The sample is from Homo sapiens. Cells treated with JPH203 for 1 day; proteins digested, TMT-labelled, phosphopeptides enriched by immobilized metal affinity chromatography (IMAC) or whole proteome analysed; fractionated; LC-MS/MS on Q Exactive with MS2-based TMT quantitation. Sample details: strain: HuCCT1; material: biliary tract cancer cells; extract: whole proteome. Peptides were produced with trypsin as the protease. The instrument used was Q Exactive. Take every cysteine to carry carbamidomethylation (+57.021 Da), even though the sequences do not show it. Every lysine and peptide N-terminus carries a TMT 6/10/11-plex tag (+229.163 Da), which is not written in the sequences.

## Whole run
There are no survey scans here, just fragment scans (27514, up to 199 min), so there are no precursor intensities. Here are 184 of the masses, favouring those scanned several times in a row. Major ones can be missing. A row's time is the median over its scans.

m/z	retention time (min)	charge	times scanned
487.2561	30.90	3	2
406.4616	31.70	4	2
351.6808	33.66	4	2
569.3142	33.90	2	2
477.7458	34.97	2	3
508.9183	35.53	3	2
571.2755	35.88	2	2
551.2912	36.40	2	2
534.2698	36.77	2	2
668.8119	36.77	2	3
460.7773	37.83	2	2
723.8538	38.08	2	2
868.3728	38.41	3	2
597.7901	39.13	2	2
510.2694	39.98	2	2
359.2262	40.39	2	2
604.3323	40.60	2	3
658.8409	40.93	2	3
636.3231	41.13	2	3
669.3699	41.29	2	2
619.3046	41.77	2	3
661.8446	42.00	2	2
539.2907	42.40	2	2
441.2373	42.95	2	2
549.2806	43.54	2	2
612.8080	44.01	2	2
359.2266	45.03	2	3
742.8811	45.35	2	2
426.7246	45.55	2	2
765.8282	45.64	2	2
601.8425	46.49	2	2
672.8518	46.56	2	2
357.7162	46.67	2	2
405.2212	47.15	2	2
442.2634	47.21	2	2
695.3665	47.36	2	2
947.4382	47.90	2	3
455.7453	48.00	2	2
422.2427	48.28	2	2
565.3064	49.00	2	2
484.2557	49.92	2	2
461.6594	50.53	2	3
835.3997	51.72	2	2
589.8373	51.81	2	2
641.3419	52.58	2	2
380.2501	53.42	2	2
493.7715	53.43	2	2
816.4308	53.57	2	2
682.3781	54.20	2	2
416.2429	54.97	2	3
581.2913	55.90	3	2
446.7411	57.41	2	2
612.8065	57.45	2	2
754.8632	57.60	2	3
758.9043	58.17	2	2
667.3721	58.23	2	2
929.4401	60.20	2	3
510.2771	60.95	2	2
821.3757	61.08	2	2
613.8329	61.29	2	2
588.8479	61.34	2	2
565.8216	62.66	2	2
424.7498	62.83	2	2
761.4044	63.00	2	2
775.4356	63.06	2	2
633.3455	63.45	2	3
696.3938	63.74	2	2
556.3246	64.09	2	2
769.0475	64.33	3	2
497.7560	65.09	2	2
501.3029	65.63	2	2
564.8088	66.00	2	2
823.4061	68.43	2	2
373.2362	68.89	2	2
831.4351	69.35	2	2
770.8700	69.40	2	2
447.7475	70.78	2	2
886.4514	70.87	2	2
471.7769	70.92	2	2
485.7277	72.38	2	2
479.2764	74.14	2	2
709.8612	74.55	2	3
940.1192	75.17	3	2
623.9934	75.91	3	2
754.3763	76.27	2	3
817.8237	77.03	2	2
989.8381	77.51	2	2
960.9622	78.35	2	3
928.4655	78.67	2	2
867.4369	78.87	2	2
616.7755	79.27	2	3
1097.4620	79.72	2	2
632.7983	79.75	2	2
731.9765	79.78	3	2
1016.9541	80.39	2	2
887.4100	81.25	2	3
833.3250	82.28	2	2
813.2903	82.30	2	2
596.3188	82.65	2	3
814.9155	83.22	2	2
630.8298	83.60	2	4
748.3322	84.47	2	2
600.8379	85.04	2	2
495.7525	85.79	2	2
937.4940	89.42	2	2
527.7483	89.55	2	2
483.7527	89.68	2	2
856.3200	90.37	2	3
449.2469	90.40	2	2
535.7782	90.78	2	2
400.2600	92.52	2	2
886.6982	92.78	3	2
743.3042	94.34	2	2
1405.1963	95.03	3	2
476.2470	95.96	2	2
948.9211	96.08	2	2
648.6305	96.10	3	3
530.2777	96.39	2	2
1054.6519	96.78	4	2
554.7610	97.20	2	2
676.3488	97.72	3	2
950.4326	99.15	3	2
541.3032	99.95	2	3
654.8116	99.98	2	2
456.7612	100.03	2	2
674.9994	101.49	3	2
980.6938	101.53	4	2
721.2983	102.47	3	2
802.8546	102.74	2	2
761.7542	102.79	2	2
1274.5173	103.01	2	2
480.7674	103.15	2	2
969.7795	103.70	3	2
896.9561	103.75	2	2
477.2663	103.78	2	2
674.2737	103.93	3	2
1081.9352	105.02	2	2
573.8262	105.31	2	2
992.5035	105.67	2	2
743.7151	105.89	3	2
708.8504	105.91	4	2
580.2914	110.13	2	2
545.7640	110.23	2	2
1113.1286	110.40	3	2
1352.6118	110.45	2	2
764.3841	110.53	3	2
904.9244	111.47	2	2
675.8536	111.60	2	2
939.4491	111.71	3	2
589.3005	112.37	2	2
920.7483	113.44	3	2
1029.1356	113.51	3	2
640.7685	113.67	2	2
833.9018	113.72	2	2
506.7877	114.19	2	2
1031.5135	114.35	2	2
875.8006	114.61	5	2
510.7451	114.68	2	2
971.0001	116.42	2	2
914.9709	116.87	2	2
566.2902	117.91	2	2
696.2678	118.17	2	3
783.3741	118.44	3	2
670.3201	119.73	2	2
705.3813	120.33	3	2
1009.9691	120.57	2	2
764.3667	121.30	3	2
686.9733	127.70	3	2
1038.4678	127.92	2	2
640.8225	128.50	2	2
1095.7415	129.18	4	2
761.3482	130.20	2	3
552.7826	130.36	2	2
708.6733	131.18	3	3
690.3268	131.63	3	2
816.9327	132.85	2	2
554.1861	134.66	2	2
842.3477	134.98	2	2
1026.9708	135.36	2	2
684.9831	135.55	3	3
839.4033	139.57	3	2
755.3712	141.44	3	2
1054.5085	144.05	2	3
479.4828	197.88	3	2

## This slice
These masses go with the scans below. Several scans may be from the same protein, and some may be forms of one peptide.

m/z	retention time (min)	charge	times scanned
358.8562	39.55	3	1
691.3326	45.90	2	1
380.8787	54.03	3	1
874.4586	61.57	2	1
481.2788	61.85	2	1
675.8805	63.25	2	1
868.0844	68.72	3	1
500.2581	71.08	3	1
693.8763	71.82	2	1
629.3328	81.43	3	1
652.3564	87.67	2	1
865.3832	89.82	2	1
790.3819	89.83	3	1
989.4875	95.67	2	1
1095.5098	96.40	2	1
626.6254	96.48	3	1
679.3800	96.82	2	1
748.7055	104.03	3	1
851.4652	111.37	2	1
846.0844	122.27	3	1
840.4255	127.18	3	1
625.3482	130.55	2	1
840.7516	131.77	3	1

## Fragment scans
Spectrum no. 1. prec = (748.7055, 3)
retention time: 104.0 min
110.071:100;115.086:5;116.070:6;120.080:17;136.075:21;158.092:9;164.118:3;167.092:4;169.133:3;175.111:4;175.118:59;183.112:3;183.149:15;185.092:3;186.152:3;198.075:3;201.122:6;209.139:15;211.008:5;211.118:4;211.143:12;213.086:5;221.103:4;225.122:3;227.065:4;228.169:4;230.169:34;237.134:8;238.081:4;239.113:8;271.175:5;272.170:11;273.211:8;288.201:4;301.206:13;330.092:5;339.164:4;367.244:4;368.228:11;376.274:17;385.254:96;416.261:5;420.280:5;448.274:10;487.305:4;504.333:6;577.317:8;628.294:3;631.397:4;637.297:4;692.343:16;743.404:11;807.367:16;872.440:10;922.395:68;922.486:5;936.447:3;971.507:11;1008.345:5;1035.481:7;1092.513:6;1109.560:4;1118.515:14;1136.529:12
Rank 1: AFEDDDITHVEGSVDPIR
How sure: secure
Protein: Obg-like ATPase 1 (OLA1, Q9NTK5)
Fragment assignments:
175.118	y1+
288.201	y2+
385.254	y3+
743.404	y7+
872.440	y8+
971.507	y9+
301.206	b1+
448.274	b2+
577.317	b3+
692.343	b4+
807.367	b5+
922.395	b6+
1035.481	b7+
1136.529	b8+
637.297	b9++
158.092	y1-NH3+
271.175	y2-NH3+
367.244	y3-H2O+
368.228	y3-NH3+
1118.515	b8-H2O+
628.294	b9-H2O++
273.211	a1+
420.280	a2+
183.149	int. PI-CO
185.092	int. DP-CO
209.139	int. HV-CO
211.118	int. TH-CO
211.143	int. PI
213.086	int. DP
221.103	int. TH-H2O
237.134	int. HV
239.113	int. TH
110.071	imm(H)
120.080	imm(F)
230.169	tag ion

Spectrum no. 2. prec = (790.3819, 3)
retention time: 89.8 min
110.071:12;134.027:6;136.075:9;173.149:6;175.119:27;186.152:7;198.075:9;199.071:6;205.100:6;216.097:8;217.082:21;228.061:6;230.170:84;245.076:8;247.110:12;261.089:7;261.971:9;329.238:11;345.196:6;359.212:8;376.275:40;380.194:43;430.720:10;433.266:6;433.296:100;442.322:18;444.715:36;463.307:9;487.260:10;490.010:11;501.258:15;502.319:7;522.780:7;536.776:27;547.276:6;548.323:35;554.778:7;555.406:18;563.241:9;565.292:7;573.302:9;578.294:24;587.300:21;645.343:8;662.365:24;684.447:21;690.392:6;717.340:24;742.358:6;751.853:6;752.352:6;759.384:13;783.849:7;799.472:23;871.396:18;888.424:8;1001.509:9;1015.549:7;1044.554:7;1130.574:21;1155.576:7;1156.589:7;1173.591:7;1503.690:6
Rank 1: EREDEIATMECINN[Deamidated]GK as its M+1 isotope
How sure: uncertain
Close rivals: EREDEIATMECIN[Deamidated]N[Deamidated]GK [outside chance]
A deamidated peptide is hard to tell from a heavier isotope of the unmodified one.
Protein: 4-trimethylaminobutyraldehyde dehydrogenase (ALDH9A1, P49189), if the peptide is right
Fragment assignments (best match):
376.275	y1+
433.296	y2+
548.323	y3+
662.365	y4+
359.212	b1+
759.384	b4+
380.194	b4++
888.424	b5+
444.715	b5++
1001.509	b6+
501.258	b6++
536.776	b7++
1173.591	b8+
587.300	b8++
717.340	b10++
645.343	y4-NH3+
742.358	b4-NH3+
871.396	b5-NH3+
1155.576	b8-H2O+
578.294	b8-H2O++
217.082	int. ED-CO
245.076	int. ED
261.089	int. ME
230.170	tag ion
1156.589	b8-H2O+ M+1

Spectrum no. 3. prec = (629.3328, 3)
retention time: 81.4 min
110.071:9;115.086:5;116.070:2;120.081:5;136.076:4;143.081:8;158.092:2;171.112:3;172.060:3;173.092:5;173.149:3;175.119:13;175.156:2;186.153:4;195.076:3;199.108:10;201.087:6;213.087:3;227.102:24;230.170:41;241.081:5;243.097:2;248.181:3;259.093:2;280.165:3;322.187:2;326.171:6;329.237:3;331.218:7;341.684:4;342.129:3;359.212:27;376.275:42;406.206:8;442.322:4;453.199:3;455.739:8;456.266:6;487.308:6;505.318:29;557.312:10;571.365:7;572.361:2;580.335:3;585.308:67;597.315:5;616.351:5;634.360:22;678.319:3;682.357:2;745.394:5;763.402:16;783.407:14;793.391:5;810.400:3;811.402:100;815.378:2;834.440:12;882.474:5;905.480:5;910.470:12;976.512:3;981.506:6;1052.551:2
Rank 1: EPQ[Deamidated]PEVAAAEEEK
How sure: secure
Protein: Monocarboxylate transporter 4 (SLC16A3, O15427)
Fragment assignments:
376.275	y1+
505.318	y2+
634.360	y3+
763.402	y4+
834.440	y5+
905.480	y6+
976.512	y7+
359.212	b1+
456.266	b2+
585.308	b3+
682.357	b4+
811.402	b5+
910.470	b6+
981.506	b7+
1052.551	b8+
487.308	y2-H2O+
616.351	y3-H2O+
745.394	y4-H2O+
793.391	b5-H2O+
331.218	a1+
557.312	a3+
783.407	a5+
882.474	a6+
115.086	int. AA-CO
143.081	int. AA
171.112	int. VA
173.092	int. AE-CO
199.108	int. PQ[Deamidated]-CO
201.087	int. AE
227.102	int. PQ[Deamidated]
241.081	int. EE-H2O
259.093	int. EE
326.171	int. PEV
453.199	int. PQ[Deamidated]PE
230.170	tag ion

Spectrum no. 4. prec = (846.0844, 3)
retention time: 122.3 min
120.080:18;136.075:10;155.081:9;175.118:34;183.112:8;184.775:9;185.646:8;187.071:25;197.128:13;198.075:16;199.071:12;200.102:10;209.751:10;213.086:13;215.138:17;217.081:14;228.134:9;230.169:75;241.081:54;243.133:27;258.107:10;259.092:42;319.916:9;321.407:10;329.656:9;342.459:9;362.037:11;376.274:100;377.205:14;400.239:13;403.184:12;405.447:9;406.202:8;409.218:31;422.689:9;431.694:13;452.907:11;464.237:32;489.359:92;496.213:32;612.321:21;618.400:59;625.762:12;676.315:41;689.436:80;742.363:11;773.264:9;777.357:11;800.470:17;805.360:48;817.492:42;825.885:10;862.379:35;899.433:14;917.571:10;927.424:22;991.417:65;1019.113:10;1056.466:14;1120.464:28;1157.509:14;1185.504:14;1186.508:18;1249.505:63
Rank 1: M[Oxidation]SPDEGQ[Deamidated]EELEEVQAELK
How sure: secure
Protein: Putative divalent cation/proton antiporter TMEM165 (TMEM165, Q9HC07)
Fragment assignments:
376.274	y1+
489.359	y2+
618.400	y3+
689.436	y4+
817.492	y5+
377.205	b1+
464.237	b2+
676.315	b4+
805.360	b5+
862.379	b6+
991.417	b7+
1120.464	b8+
1249.505	b9+
800.470	y5-NH3+
400.239	b2-CH4SO+
612.321	b4-CH4SO+
927.424	b7-CH4SO+
1056.466	b8-CH4SO+
1185.504	b9-CH4SO+
187.071	int. EG
200.102	int. QA
213.086	int. PD
215.138	int. EL-CO
228.134	int. VQ
241.081	int. Q[Deamidated]E-H2O
243.133	int. EL
259.092	int. Q[Deamidated]E
230.169	tag ion
1186.508	b9-CH4SO+ M+1

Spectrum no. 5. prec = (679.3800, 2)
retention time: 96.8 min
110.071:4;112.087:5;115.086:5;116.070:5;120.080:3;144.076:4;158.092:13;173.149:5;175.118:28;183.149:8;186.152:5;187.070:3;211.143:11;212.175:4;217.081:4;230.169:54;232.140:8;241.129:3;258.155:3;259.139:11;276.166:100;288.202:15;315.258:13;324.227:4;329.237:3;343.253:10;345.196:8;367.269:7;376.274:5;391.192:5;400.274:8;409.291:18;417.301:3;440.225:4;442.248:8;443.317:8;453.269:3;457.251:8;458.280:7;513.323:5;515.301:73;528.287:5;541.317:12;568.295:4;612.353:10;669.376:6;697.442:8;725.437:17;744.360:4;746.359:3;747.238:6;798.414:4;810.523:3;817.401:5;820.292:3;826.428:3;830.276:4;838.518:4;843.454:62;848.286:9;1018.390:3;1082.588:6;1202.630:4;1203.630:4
Rank 1: IGDPLLEDTR
How sure: secure
Protein: 4-trimethylaminobutyraldehyde dehydrogenase (ALDH9A1, P49189)
Fragment assignments:
175.118	y1+
276.166	y2+
391.192	y3+
843.454	y7+
343.253	b1+
400.274	b2+
515.301	b3+
612.353	b4+
725.437	b5+
838.518	b6+
1082.588	b8+
158.092	y1-NH3+
258.155	y2-H2O+
259.139	y2-NH3+
826.428	y7-NH3+
315.258	a1+
697.442	a5+
810.523	a6+
183.149	int. PL-CO
211.143	int. PL
217.081	int. DT
324.227	int. PLL
453.269	int. PLLE
568.295	int. PLLED
112.087	imm(R-NH3)
230.169	tag ion

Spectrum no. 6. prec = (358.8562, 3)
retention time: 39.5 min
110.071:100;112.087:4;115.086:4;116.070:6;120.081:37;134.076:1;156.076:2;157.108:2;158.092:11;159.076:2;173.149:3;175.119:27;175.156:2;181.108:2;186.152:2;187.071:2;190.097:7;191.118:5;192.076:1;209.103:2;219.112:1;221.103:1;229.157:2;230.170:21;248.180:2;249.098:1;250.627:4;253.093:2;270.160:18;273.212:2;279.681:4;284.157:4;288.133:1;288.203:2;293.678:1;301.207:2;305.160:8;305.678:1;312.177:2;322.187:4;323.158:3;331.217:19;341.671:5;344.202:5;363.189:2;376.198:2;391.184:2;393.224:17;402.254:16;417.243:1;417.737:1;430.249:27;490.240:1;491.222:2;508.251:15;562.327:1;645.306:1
Rank 1: EAHDAFR
How sure: secure
Protein: Spectrin alpha chain, non-erythrocytic 1 (SPTAN1, Q13813)
Fragment assignments:
175.119	y1+
322.187	y2+
393.224	y3+
508.251	y4+
645.306	y5+
323.158	y5++
430.249	b2+
284.157	b3++
341.671	b4++
157.108	y1-H2O+
158.092	y1-NH3+
305.160	y2-NH3+
376.198	y3-NH3+
490.240	y4-H2O+
491.222	y4-NH3+
331.217	a1+
402.254	a2+
159.076	int. DA-CO
181.108	int. AH-CO
187.071	int. DA
191.118	int. AF-CO
209.103	int. AH
219.112	int. AF
253.093	int. HD
110.071	imm(H)
112.087	imm(R-NH3)
120.081	imm(F)
230.170	tag ion

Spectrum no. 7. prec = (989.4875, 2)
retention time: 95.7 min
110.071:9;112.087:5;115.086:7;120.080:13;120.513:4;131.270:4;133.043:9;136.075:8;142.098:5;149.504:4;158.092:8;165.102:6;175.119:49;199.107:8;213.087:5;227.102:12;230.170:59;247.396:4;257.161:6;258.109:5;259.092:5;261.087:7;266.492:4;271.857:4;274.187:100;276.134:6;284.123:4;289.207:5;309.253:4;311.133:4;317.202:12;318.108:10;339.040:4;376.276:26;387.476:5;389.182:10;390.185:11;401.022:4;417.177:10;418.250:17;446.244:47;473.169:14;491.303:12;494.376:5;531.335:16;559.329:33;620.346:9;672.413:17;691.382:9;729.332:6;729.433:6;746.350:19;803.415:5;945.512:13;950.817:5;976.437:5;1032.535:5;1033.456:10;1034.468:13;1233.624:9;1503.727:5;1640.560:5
Rank 1: SELLGTDSAEPEMDVR
How sure: secure
Protein: Vesicle transport protein USE1 (USE1, Q9NZ43)
Fragment assignments:
175.119	y1+
274.187	y2+
746.350	y6+
1033.456	y9+
317.202	b1+
446.244	b2+
559.329	b3+
672.413	b4+
729.433	b5+
945.512	b7+
1032.535	b8+
158.092	y1-NH3+
257.161	y2-NH3+
289.207	a1+
418.250	a2+
531.335	a3+
199.107	int. EP-CO
227.102	int. EP
473.169	int. PEMD
112.087	imm(R-NH3)
230.170	tag ion
1034.468	y9+ M+1

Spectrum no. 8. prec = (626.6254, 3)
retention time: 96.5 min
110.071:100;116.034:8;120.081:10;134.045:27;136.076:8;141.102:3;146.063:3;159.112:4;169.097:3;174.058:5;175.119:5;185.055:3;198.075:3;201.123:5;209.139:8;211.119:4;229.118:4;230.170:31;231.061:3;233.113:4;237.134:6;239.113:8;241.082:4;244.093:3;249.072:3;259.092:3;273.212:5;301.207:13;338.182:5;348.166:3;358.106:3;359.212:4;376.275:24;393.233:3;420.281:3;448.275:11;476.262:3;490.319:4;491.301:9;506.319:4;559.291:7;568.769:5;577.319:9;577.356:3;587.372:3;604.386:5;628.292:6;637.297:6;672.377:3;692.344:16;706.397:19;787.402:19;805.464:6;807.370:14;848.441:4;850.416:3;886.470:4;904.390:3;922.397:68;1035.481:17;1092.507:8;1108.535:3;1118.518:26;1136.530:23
Compared with scan 1, this peptide measures about 366.24 Da lighter. Shared peaks include scan 1's b2+, b3+, b4+, b5+, b6+, b7+, b8+ and b9++.
Rank 1: AFEDDDITHVEGSVD
How sure: secure
Protein: Obg-like ATPase 1 (OLA1, Q9NTK5)
Fragment assignments:
134.045	y1+
233.113	y2+
301.207	b1+
448.275	b2+
577.319	b3+
692.344	b4+
807.370	b5+
922.397	b6+
1035.481	b7+
1136.530	b8+
637.297	b9++
116.034	y1-H2O+
904.390	b6-H2O+
1118.518	b8-H2O+
628.292	b9-H2O++
273.212	a1+
420.281	a2+
1108.535	a8+
201.123	int. DI-CO
209.139	int. HV-CO
211.119	int. TH-CO
229.118	int. DI
231.061	int. DD
237.134	int. HV
239.113	int. TH
338.182	int. THV
110.071	imm(H)
120.081	imm(F)
230.170	tag ion

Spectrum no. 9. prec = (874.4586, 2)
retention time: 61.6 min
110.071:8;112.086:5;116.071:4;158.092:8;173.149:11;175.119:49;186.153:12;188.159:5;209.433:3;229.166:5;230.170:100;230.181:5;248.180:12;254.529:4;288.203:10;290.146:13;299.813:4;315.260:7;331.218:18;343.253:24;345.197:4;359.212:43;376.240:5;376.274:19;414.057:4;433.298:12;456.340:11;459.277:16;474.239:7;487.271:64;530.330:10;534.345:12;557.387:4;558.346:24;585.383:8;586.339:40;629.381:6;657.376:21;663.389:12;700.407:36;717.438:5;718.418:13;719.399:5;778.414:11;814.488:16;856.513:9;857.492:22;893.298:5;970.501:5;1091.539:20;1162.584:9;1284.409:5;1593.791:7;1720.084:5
Rank 1: Q[Deamidated]QVAPTDDETGK
How sure: secure
Protein: Spectrin alpha chain, non-erythrocytic 1 (SPTAN1, Q13813)
Fragment assignments:
376.274	y1+
433.298	y2+
534.345	y3+
663.389	y4+
778.414	y5+
1091.539	y8+
1162.584	y9+
359.212	b1+
487.271	b2+
586.339	b3+
657.376	b4+
970.501	b7+
331.218	a1+
459.277	a2+
558.346	a3+
629.381	a4+
230.170	tag ion

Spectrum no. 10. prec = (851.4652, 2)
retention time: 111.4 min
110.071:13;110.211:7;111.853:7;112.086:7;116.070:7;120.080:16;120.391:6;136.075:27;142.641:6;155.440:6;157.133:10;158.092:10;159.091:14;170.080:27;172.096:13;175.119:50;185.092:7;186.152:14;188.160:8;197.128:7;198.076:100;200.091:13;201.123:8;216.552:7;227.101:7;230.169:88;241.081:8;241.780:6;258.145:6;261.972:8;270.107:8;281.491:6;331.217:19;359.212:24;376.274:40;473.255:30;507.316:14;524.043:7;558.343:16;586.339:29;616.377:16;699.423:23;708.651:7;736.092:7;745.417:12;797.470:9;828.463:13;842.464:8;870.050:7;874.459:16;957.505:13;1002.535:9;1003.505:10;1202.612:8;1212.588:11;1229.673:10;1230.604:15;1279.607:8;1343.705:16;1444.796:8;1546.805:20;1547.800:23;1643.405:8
Rank 1: ENLLEEQ[Deamidated]GSIALR
How sure: secure
Protein: Spectrin alpha chain, non-erythrocytic 1 (SPTAN1, Q13813)
Fragment assignments:
175.119	y1+
616.377	y6+
745.417	y7+
874.459	y8+
1003.505	y9+
1229.673	y11+
359.212	b1+
473.255	b2+
586.339	b3+
699.423	b4+
828.463	b5+
957.505	b6+
1230.604	b9+
158.092	y1-NH3+
1212.588	b9-H2O+
331.217	a1+
558.343	a3+
1202.612	a9+
842.464	p-H2O++
258.145	int. GSI
112.086	imm(R-NH3)
230.169	tag ion

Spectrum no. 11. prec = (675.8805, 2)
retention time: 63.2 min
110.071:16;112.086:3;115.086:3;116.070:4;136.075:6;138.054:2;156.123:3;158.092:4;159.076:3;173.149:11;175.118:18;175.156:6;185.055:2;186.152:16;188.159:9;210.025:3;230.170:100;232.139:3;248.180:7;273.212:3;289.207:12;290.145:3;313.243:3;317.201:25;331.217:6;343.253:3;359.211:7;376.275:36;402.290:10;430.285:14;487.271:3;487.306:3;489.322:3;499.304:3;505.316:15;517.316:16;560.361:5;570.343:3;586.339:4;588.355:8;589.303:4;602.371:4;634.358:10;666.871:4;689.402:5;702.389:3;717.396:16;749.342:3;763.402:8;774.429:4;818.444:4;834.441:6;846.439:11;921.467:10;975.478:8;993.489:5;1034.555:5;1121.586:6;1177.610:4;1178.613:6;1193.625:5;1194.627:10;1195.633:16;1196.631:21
Rank 1: SLSAQ[Deamidated]EEK
How sure: secure
Protein: Spectrin alpha chain, non-erythrocytic 1 (SPTAN1, Q13813)
Fragment assignments:
376.275	y1+
505.316	y2+
634.358	y3+
763.402	y4+
834.441	y5+
921.467	y6+
1034.555	y7+
317.201	b1+
430.285	b2+
517.316	b3+
588.355	b4+
717.396	b5+
846.439	b6+
975.478	b7+
487.306	y2-H2O+
499.304	b3-H2O+
570.343	b4-H2O+
289.207	a1+
402.290	a2+
489.322	a3+
560.361	a4+
689.402	a5+
818.444	a6+
666.871	p-H2O++
230.170	tag ion

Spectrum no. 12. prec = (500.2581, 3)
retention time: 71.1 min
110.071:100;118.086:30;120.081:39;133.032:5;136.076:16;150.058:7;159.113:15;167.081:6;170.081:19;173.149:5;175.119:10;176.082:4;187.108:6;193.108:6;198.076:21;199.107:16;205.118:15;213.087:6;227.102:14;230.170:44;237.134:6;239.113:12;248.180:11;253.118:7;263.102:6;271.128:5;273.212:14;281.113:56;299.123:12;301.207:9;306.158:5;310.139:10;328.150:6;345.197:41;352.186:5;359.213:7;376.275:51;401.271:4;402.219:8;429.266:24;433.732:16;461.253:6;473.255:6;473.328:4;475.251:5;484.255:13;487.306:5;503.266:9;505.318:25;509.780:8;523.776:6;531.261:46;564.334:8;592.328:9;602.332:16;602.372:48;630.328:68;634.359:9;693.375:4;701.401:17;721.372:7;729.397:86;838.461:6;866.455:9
Rank 1: N[Deamidated]GEVVHTPETSV
How sure: secure
Protein: Monocarboxylate transporter 4 (SLC16A3, O15427)
Fragment assignments:
118.086	y1+
205.118	y2+
345.197	b1+
402.219	b2+
531.261	b3+
630.328	b4+
729.397	b5+
866.455	b6+
433.732	b6++
484.255	b7++
187.108	y2-H2O+
475.251	b7-H2O++
523.776	b8-H2O++
503.266	a3+
602.332	a4+
701.401	a5+
838.461	a6+
199.107	int. TP
227.102	int. PE
237.134	int. VH
239.113	int. HT
310.139	int. TPE-H2O
328.150	int. TPE
110.071	imm(H)
230.170	tag ion

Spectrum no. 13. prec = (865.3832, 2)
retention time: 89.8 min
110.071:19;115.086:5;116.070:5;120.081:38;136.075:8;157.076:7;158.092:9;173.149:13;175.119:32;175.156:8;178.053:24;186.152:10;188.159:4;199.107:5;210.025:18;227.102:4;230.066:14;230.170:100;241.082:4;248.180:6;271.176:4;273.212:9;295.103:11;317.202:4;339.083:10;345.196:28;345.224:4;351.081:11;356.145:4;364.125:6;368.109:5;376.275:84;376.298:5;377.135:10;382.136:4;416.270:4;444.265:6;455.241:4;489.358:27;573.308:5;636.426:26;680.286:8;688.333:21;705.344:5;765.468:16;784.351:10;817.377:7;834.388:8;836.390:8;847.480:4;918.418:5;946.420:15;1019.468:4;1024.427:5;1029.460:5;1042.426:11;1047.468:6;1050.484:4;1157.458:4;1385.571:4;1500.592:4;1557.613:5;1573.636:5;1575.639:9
Rank 1: DVEDEET[Phospho]WIRE
How sure: secure
Protein: Spectrin alpha chain, non-erythrocytic 1 (SPTAN1, Q13813)
Fragment assignments:
1042.426	y7+
1157.458	y8+
1385.571	y10+
345.196	b1+
444.265	b2+
573.308	b3+
688.333	b4+
817.377	b5+
946.420	b6+
1024.427	y7-H2O+
1029.460	b7-H3PO4+
317.202	a1+
416.270	a2+
230.170	tag ion

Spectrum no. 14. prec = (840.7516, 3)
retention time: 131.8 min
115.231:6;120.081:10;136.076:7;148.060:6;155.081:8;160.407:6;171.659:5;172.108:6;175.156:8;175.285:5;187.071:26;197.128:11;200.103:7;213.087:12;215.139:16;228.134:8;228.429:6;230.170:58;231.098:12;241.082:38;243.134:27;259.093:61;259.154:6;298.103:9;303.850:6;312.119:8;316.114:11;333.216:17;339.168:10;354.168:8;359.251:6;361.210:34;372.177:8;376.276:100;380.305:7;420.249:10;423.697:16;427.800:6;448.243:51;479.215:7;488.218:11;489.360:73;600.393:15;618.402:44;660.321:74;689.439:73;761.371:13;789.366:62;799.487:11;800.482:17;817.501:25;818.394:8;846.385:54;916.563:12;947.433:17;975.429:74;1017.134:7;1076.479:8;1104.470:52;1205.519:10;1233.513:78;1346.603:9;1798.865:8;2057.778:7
Against scan 4, the neutral mass is about 16.00 Da lighter. Shared peaks include scan 4's y1+, y2+, y3+, y4+ and y5+. Moved by the same mass: scan 4's b1+ to 361.210, b2+ to 448.243, b4+ to 660.321, b5+ to 789.366, b6+ to 846.385.
Rank 1: MSPDEGQ[Deamidated]EELEEVQAELK
How sure: secure
Protein: Putative divalent cation/proton antiporter TMEM165 (TMEM165, Q9HC07)
Fragment assignments:
376.276	y1+
489.360	y2+
618.402	y3+
689.439	y4+
817.501	y5+
916.563	y6+
361.210	b1+
448.243	b2+
660.321	b4+
789.366	b5+
846.385	b6+
975.429	b7+
1104.470	b8+
1233.513	b9+
1346.603	b10+
359.251	y1-NH3+
600.393	y3-H2O+
799.487	y5-H2O+
333.216	a1+
420.249	a2+
761.371	a5+
818.394	a6+
947.433	a7+
1076.479	a8+
1205.519	a9+
172.108	int. QA-CO
187.071	int. EG
200.103	int. QA
213.087	int. PD
215.139	int. EL-CO
228.134	int. VQ
231.098	int. Q[Deamidated]E-CO
241.082	int. Q[Deamidated]E-H2O
243.134	int. EL
259.093	int. Q[Deamidated]E
298.103	int. EGQ[Deamidated]-H2O
316.114	int. EGQ[Deamidated]
354.168	int. EEL-H2O
372.177	int. EEL
230.170	tag ion

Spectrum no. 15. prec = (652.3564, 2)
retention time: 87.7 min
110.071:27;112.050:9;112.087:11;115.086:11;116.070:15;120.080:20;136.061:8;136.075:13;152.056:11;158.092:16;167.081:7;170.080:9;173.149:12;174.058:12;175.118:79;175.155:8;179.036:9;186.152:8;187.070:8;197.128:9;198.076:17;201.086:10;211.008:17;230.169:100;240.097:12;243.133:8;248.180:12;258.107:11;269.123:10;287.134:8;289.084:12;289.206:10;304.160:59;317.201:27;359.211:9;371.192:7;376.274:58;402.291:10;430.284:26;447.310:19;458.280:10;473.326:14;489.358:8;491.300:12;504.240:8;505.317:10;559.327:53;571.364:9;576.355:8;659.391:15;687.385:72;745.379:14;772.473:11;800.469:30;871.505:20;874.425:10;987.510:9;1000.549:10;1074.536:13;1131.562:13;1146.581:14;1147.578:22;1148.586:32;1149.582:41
Rank 1: SLQ[Deamidated]QLAEER
How sure: secure
Protein: Spectrin alpha chain, non-erythrocytic 1 (SPTAN1, Q13813)
Fragment assignments:
175.118	y1+
304.160	y2+
504.240	y4+
745.379	y6+
874.425	y7+
987.510	y8+
317.201	b1+
430.284	b2+
559.327	b3+
687.385	b4+
800.469	b5+
871.505	b6+
1000.549	b7+
158.092	y1-NH3+
287.134	y2-NH3+
289.206	a1+
402.291	a2+
659.391	a4+
772.473	a5+
371.192	int. LQ[Deamidated]Q
112.087	imm(R-NH3)
230.169	tag ion

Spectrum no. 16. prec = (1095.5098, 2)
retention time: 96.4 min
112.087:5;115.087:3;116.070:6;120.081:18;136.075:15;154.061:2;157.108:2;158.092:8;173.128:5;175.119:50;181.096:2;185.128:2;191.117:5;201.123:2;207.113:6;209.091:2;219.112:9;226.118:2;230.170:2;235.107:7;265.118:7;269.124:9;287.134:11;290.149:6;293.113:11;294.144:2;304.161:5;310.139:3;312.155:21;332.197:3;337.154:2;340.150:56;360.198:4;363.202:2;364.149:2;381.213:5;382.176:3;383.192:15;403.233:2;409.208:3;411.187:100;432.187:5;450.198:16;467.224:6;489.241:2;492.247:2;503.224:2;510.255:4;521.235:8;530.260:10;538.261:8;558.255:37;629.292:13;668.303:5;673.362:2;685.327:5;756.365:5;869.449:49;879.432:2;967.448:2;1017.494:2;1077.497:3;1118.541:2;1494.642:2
Rank 1: unassigned

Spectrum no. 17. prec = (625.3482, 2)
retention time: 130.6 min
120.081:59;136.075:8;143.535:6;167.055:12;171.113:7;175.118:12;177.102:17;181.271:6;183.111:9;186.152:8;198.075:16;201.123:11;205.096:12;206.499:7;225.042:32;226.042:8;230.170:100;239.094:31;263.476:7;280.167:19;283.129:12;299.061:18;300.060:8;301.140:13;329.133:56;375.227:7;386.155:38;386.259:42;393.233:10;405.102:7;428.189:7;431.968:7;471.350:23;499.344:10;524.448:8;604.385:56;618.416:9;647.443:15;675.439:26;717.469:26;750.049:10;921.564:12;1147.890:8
Rank 1: unassigned

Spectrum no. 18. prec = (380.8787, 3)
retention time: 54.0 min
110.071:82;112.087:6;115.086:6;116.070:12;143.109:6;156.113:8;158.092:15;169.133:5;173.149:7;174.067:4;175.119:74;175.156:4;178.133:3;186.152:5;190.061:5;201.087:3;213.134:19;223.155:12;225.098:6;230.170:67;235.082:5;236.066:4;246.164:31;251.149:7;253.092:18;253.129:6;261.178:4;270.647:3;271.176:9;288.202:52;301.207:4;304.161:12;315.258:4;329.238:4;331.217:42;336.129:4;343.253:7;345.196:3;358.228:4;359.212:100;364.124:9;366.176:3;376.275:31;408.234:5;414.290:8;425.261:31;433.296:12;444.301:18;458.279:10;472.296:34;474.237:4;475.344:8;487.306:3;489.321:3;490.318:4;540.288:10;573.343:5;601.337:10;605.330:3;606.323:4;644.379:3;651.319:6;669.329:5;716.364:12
Rank 1: ELEDHIR
How sure: secure
Protein: Apolipoprotein L2 (APOL2, Q9BQE5)
Fragment assignments:
175.119	y1+
288.202	y2+
425.261	y3+
213.134	y3++
540.288	y4+
270.647	y4++
669.329	y5+
359.212	b1+
472.296	b2+
601.337	b3+
716.364	b4+
158.092	y1-NH3+
271.176	y2-NH3+
408.234	y3-NH3+
651.319	y5-H2O+
331.217	a1+
444.301	a2+
573.343	a3+
223.155	int. HI-CO
225.098	int. DH-CO
251.149	int. HI
253.092	int. DH
366.176	int. DHI
110.071	imm(H)
112.087	imm(R-NH3)
230.170	tag ion

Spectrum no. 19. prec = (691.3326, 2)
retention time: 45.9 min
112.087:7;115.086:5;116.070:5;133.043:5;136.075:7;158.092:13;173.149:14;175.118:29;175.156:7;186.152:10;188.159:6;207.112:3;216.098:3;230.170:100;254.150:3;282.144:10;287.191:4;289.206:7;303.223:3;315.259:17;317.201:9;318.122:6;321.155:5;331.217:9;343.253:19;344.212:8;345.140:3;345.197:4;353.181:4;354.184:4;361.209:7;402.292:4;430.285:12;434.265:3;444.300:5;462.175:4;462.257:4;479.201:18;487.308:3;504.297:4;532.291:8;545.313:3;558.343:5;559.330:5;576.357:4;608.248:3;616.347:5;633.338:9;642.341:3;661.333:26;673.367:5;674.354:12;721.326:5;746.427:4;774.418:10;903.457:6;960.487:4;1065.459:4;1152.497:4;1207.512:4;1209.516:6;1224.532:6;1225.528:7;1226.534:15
Rank 1: SSQELEGSCR
How sure: secure
Protein: Integrin beta-2 (ITGB2, P05107)
Fragment assignments:
175.118	y1+
479.201	y4+
608.248	y5+
721.326	y6+
1065.459	y9+
317.201	b1+
532.291	b3+
661.333	b4+
774.418	b5+
903.457	b6+
960.487	b7+
158.092	y1-NH3+
318.122	y2-NH3+
462.175	y4-NH3+
289.206	a1+
504.297	a3+
633.338	a4+
746.427	a5+
345.140	int. SQE
112.087	imm(R-NH3)
133.043	imm(C(cam))
230.170	tag ion

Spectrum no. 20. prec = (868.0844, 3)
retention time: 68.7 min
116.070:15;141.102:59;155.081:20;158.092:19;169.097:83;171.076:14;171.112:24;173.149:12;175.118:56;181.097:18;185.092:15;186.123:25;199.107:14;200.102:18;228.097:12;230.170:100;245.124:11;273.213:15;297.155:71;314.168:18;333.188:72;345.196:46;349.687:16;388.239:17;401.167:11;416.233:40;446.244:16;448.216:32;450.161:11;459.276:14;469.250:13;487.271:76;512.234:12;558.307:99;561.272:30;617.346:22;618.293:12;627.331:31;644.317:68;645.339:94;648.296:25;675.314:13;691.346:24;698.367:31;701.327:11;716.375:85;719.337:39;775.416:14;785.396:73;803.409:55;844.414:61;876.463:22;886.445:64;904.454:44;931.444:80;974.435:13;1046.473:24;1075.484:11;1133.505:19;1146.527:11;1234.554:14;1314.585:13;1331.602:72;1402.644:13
Rank 1: DAAASASTPAQAPTSDSPVAEDASR
How sure: secure
Protein: FAD-linked sulfhydryl oxidase ALR (GFER, P55789)
Fragment assignments:
175.118	y1+
333.188	y3+
448.216	y4+
648.296	y6+
844.414	y8+
931.444	y9+
1046.473	y10+
1133.505	y11+
1234.554	y12+
1331.602	y13+
1402.644	y14+
345.196	b1+
416.233	b2+
487.271	b3+
558.307	b4+
645.339	b5+
716.375	b6+
803.409	b7+
904.454	b8+
158.092	y1-NH3+
245.124	y2-NH3+
1314.585	y13-NH3+
627.331	b5-H2O+
698.367	b6-H2O+
785.396	b7-H2O+
886.445	b8-H2O+
388.239	a2+
459.276	a3+
617.346	a5+
775.416	a7+
876.463	a8+
141.102	int. PA-CO
169.097	int. PA
171.112	int. VA
181.097	int. TP-H2O
185.092	int. SP
199.107	int. TP
200.102	int. AQ
297.155	int. PAQ
401.167	int. PTSD
512.234	int. PVAED
230.170	tag ion

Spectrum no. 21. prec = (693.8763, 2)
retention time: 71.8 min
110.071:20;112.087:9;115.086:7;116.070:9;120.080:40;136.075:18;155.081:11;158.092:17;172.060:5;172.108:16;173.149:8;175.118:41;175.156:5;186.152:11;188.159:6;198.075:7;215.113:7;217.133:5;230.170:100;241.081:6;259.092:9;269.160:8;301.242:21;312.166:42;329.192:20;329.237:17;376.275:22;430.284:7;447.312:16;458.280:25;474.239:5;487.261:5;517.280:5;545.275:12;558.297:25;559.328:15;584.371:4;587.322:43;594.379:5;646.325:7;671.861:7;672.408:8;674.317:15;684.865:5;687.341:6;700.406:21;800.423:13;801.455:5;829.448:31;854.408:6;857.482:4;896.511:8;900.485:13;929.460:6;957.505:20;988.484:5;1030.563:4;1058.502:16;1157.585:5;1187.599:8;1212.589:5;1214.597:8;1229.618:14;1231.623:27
Rank 1: VEQ[Deamidated]IEAGTPGR
How sure: secure
Protein: Thioredoxin reductase 1, cytoplasmic (TXNRD1, Q16881)
Fragment assignments:
175.118	y1+
329.192	y3+
487.261	y5+
558.297	y6+
687.341	y7+
800.423	y8+
929.460	y9+
1058.502	y10+
329.237	b1+
458.280	b2+
587.322	b3+
700.406	b4+
829.448	b5+
900.485	b6+
957.505	b7+
158.092	y1-NH3+
215.113	y2-NH3+
312.166	y3-NH3+
301.242	a1+
430.284	a2+
559.328	a3+
672.408	a4+
801.455	a5+
684.865	p-H2O++
155.081	int. PG
241.081	int. EQ[Deamidated]-H2O
259.092	int. EQ[Deamidated]
112.087	imm(R-NH3)
230.170	tag ion

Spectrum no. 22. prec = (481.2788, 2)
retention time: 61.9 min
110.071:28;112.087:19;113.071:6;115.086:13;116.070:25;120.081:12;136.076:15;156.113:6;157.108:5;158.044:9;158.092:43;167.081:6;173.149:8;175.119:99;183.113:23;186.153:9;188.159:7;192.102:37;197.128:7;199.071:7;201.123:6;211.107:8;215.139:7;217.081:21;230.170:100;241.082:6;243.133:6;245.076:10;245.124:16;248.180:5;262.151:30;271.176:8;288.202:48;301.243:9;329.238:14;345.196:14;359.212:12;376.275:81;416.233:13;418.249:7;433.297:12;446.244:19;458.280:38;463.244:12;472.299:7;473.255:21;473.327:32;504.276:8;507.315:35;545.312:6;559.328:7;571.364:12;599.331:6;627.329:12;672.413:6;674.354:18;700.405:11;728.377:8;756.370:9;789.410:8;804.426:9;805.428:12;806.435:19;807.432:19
Rank 1: no confident match

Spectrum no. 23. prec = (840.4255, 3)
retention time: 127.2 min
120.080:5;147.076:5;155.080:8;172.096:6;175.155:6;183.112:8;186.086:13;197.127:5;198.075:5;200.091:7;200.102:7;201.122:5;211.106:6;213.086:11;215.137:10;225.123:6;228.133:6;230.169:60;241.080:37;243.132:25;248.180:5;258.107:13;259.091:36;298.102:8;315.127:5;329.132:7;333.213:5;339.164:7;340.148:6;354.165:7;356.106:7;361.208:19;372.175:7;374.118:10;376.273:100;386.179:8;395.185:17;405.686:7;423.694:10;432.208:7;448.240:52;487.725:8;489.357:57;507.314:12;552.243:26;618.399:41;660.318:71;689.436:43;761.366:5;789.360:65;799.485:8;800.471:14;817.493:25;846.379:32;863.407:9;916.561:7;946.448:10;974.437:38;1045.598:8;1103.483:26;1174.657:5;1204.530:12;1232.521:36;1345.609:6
Compared with scan 14, this peptide measures about 0.98 Da lighter. The peaks in common include scan 14's b5+, b6+, y1+, y2+, y3+, y4+, y5+ and y6+. Shifted by that mass: that scan's b7+ to 974.437, b8+ to 1103.483, b9+ to 1232.521, b10+ to 1345.609.
Rank 1: MSPDEGQEELEEVQAELK
How sure: secure
Protein: Putative divalent cation/proton antiporter TMEM165 (TMEM165, Q9HC07)
Fragment assignments:
376.273	y1+
489.357	y2+
618.399	y3+
689.436	y4+
817.493	y5+
916.561	y6+
1045.598	y7+
361.208	b1+
448.240	b2+
660.318	b4+
789.360	b5+
846.379	b6+
974.437	b7+
1103.483	b8+
1232.521	b9+
1345.609	b10+
799.485	y5-H2O+
800.471	y5-NH3+
333.213	a1+
761.366	a5+
946.448	a7+
1204.530	a9+
186.086	int. GQ
200.102	int. QA
213.086	int. PD
215.137	int. EL-CO
225.123	int. EL-H2O
228.133	int. VQ
241.080	int. EE-H2O
243.132	int. EL
258.107	int. QE
259.091	int. EE
315.127	int. EGQ
354.165	int. EEL-H2O
372.175	int. EEL
230.169	tag ion

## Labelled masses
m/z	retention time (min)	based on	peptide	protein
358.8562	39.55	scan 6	EAHDAFR	SPTAN1
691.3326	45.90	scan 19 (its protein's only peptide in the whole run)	SSQELEGSCR	ITGB2 (rests on one peptide)
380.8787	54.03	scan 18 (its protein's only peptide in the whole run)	ELEDHIR	APOL2 (rests on one peptide)
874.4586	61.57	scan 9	Q[Deamidated]QVAPTDDETGK	SPTAN1
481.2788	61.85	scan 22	unassigned	-
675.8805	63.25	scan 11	SLSAQ[Deamidated]EEK	SPTAN1
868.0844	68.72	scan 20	DAAASASTPAQAPTSDSPVAEDASR	GFER
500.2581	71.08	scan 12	N[Deamidated]GEVVHTPETSV	SLC16A3
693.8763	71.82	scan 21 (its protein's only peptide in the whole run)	VEQ[Deamidated]IEAGTPGR	TXNRD1 (rests on one peptide)
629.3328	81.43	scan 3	EPQ[Deamidated]PEVAAAEEEK	SLC16A3
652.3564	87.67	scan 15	SLQ[Deamidated]QLAEER	SPTAN1
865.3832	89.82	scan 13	DVEDEET[Phospho]WIRE	SPTAN1
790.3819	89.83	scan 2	EREDEIATMECINN[Deamidated]GK as its M+1 isotope (only a guess)	ALDH9A1, if the peptide is right
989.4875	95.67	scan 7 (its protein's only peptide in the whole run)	SELLGTDSAEPEMDVR	USE1 (rests on one peptide)
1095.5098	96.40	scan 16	unassigned	-
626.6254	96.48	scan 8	AFEDDDITHVEGSVD	OLA1
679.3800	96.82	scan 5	IGDPLLEDTR	ALDH9A1
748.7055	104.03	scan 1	AFEDDDITHVEGSVDPIR	OLA1
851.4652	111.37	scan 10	ENLLEEQ[Deamidated]GSIALR	SPTAN1
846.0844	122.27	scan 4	M[Oxidation]SPDEGQ[Deamidated]EELEEVQAELK	TMEM165
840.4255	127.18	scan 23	MSPDEGQEELEEVQAELK	TMEM165
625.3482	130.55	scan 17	unassigned	-
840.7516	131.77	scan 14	MSPDEGQ[Deamidated]EELEEVQAELK	TMEM165

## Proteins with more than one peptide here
- Scans 1 and 8: 2 peptides of Obg-like ATPase 1 (OLA1, Q9NTK5). These scans cover residues 126-143 of its 396 residues.
- Scans 3 and 12: 2 peptides of Monocarboxylate transporter 4 (SLC16A3, O15427). These scans cover residues 416-428 and 454-465 of its 465 residues.
- Scans 6, 9, 10, 11, 13 and 15: 6 peptides of Spectrin alpha chain, non-erythrocytic 1 (SPTAN1, Q13813). These scans cover residues 515-522, 792-802, 958-969, 1033-1045, 1217-1225 and 2131-2137 of its 2472 residues.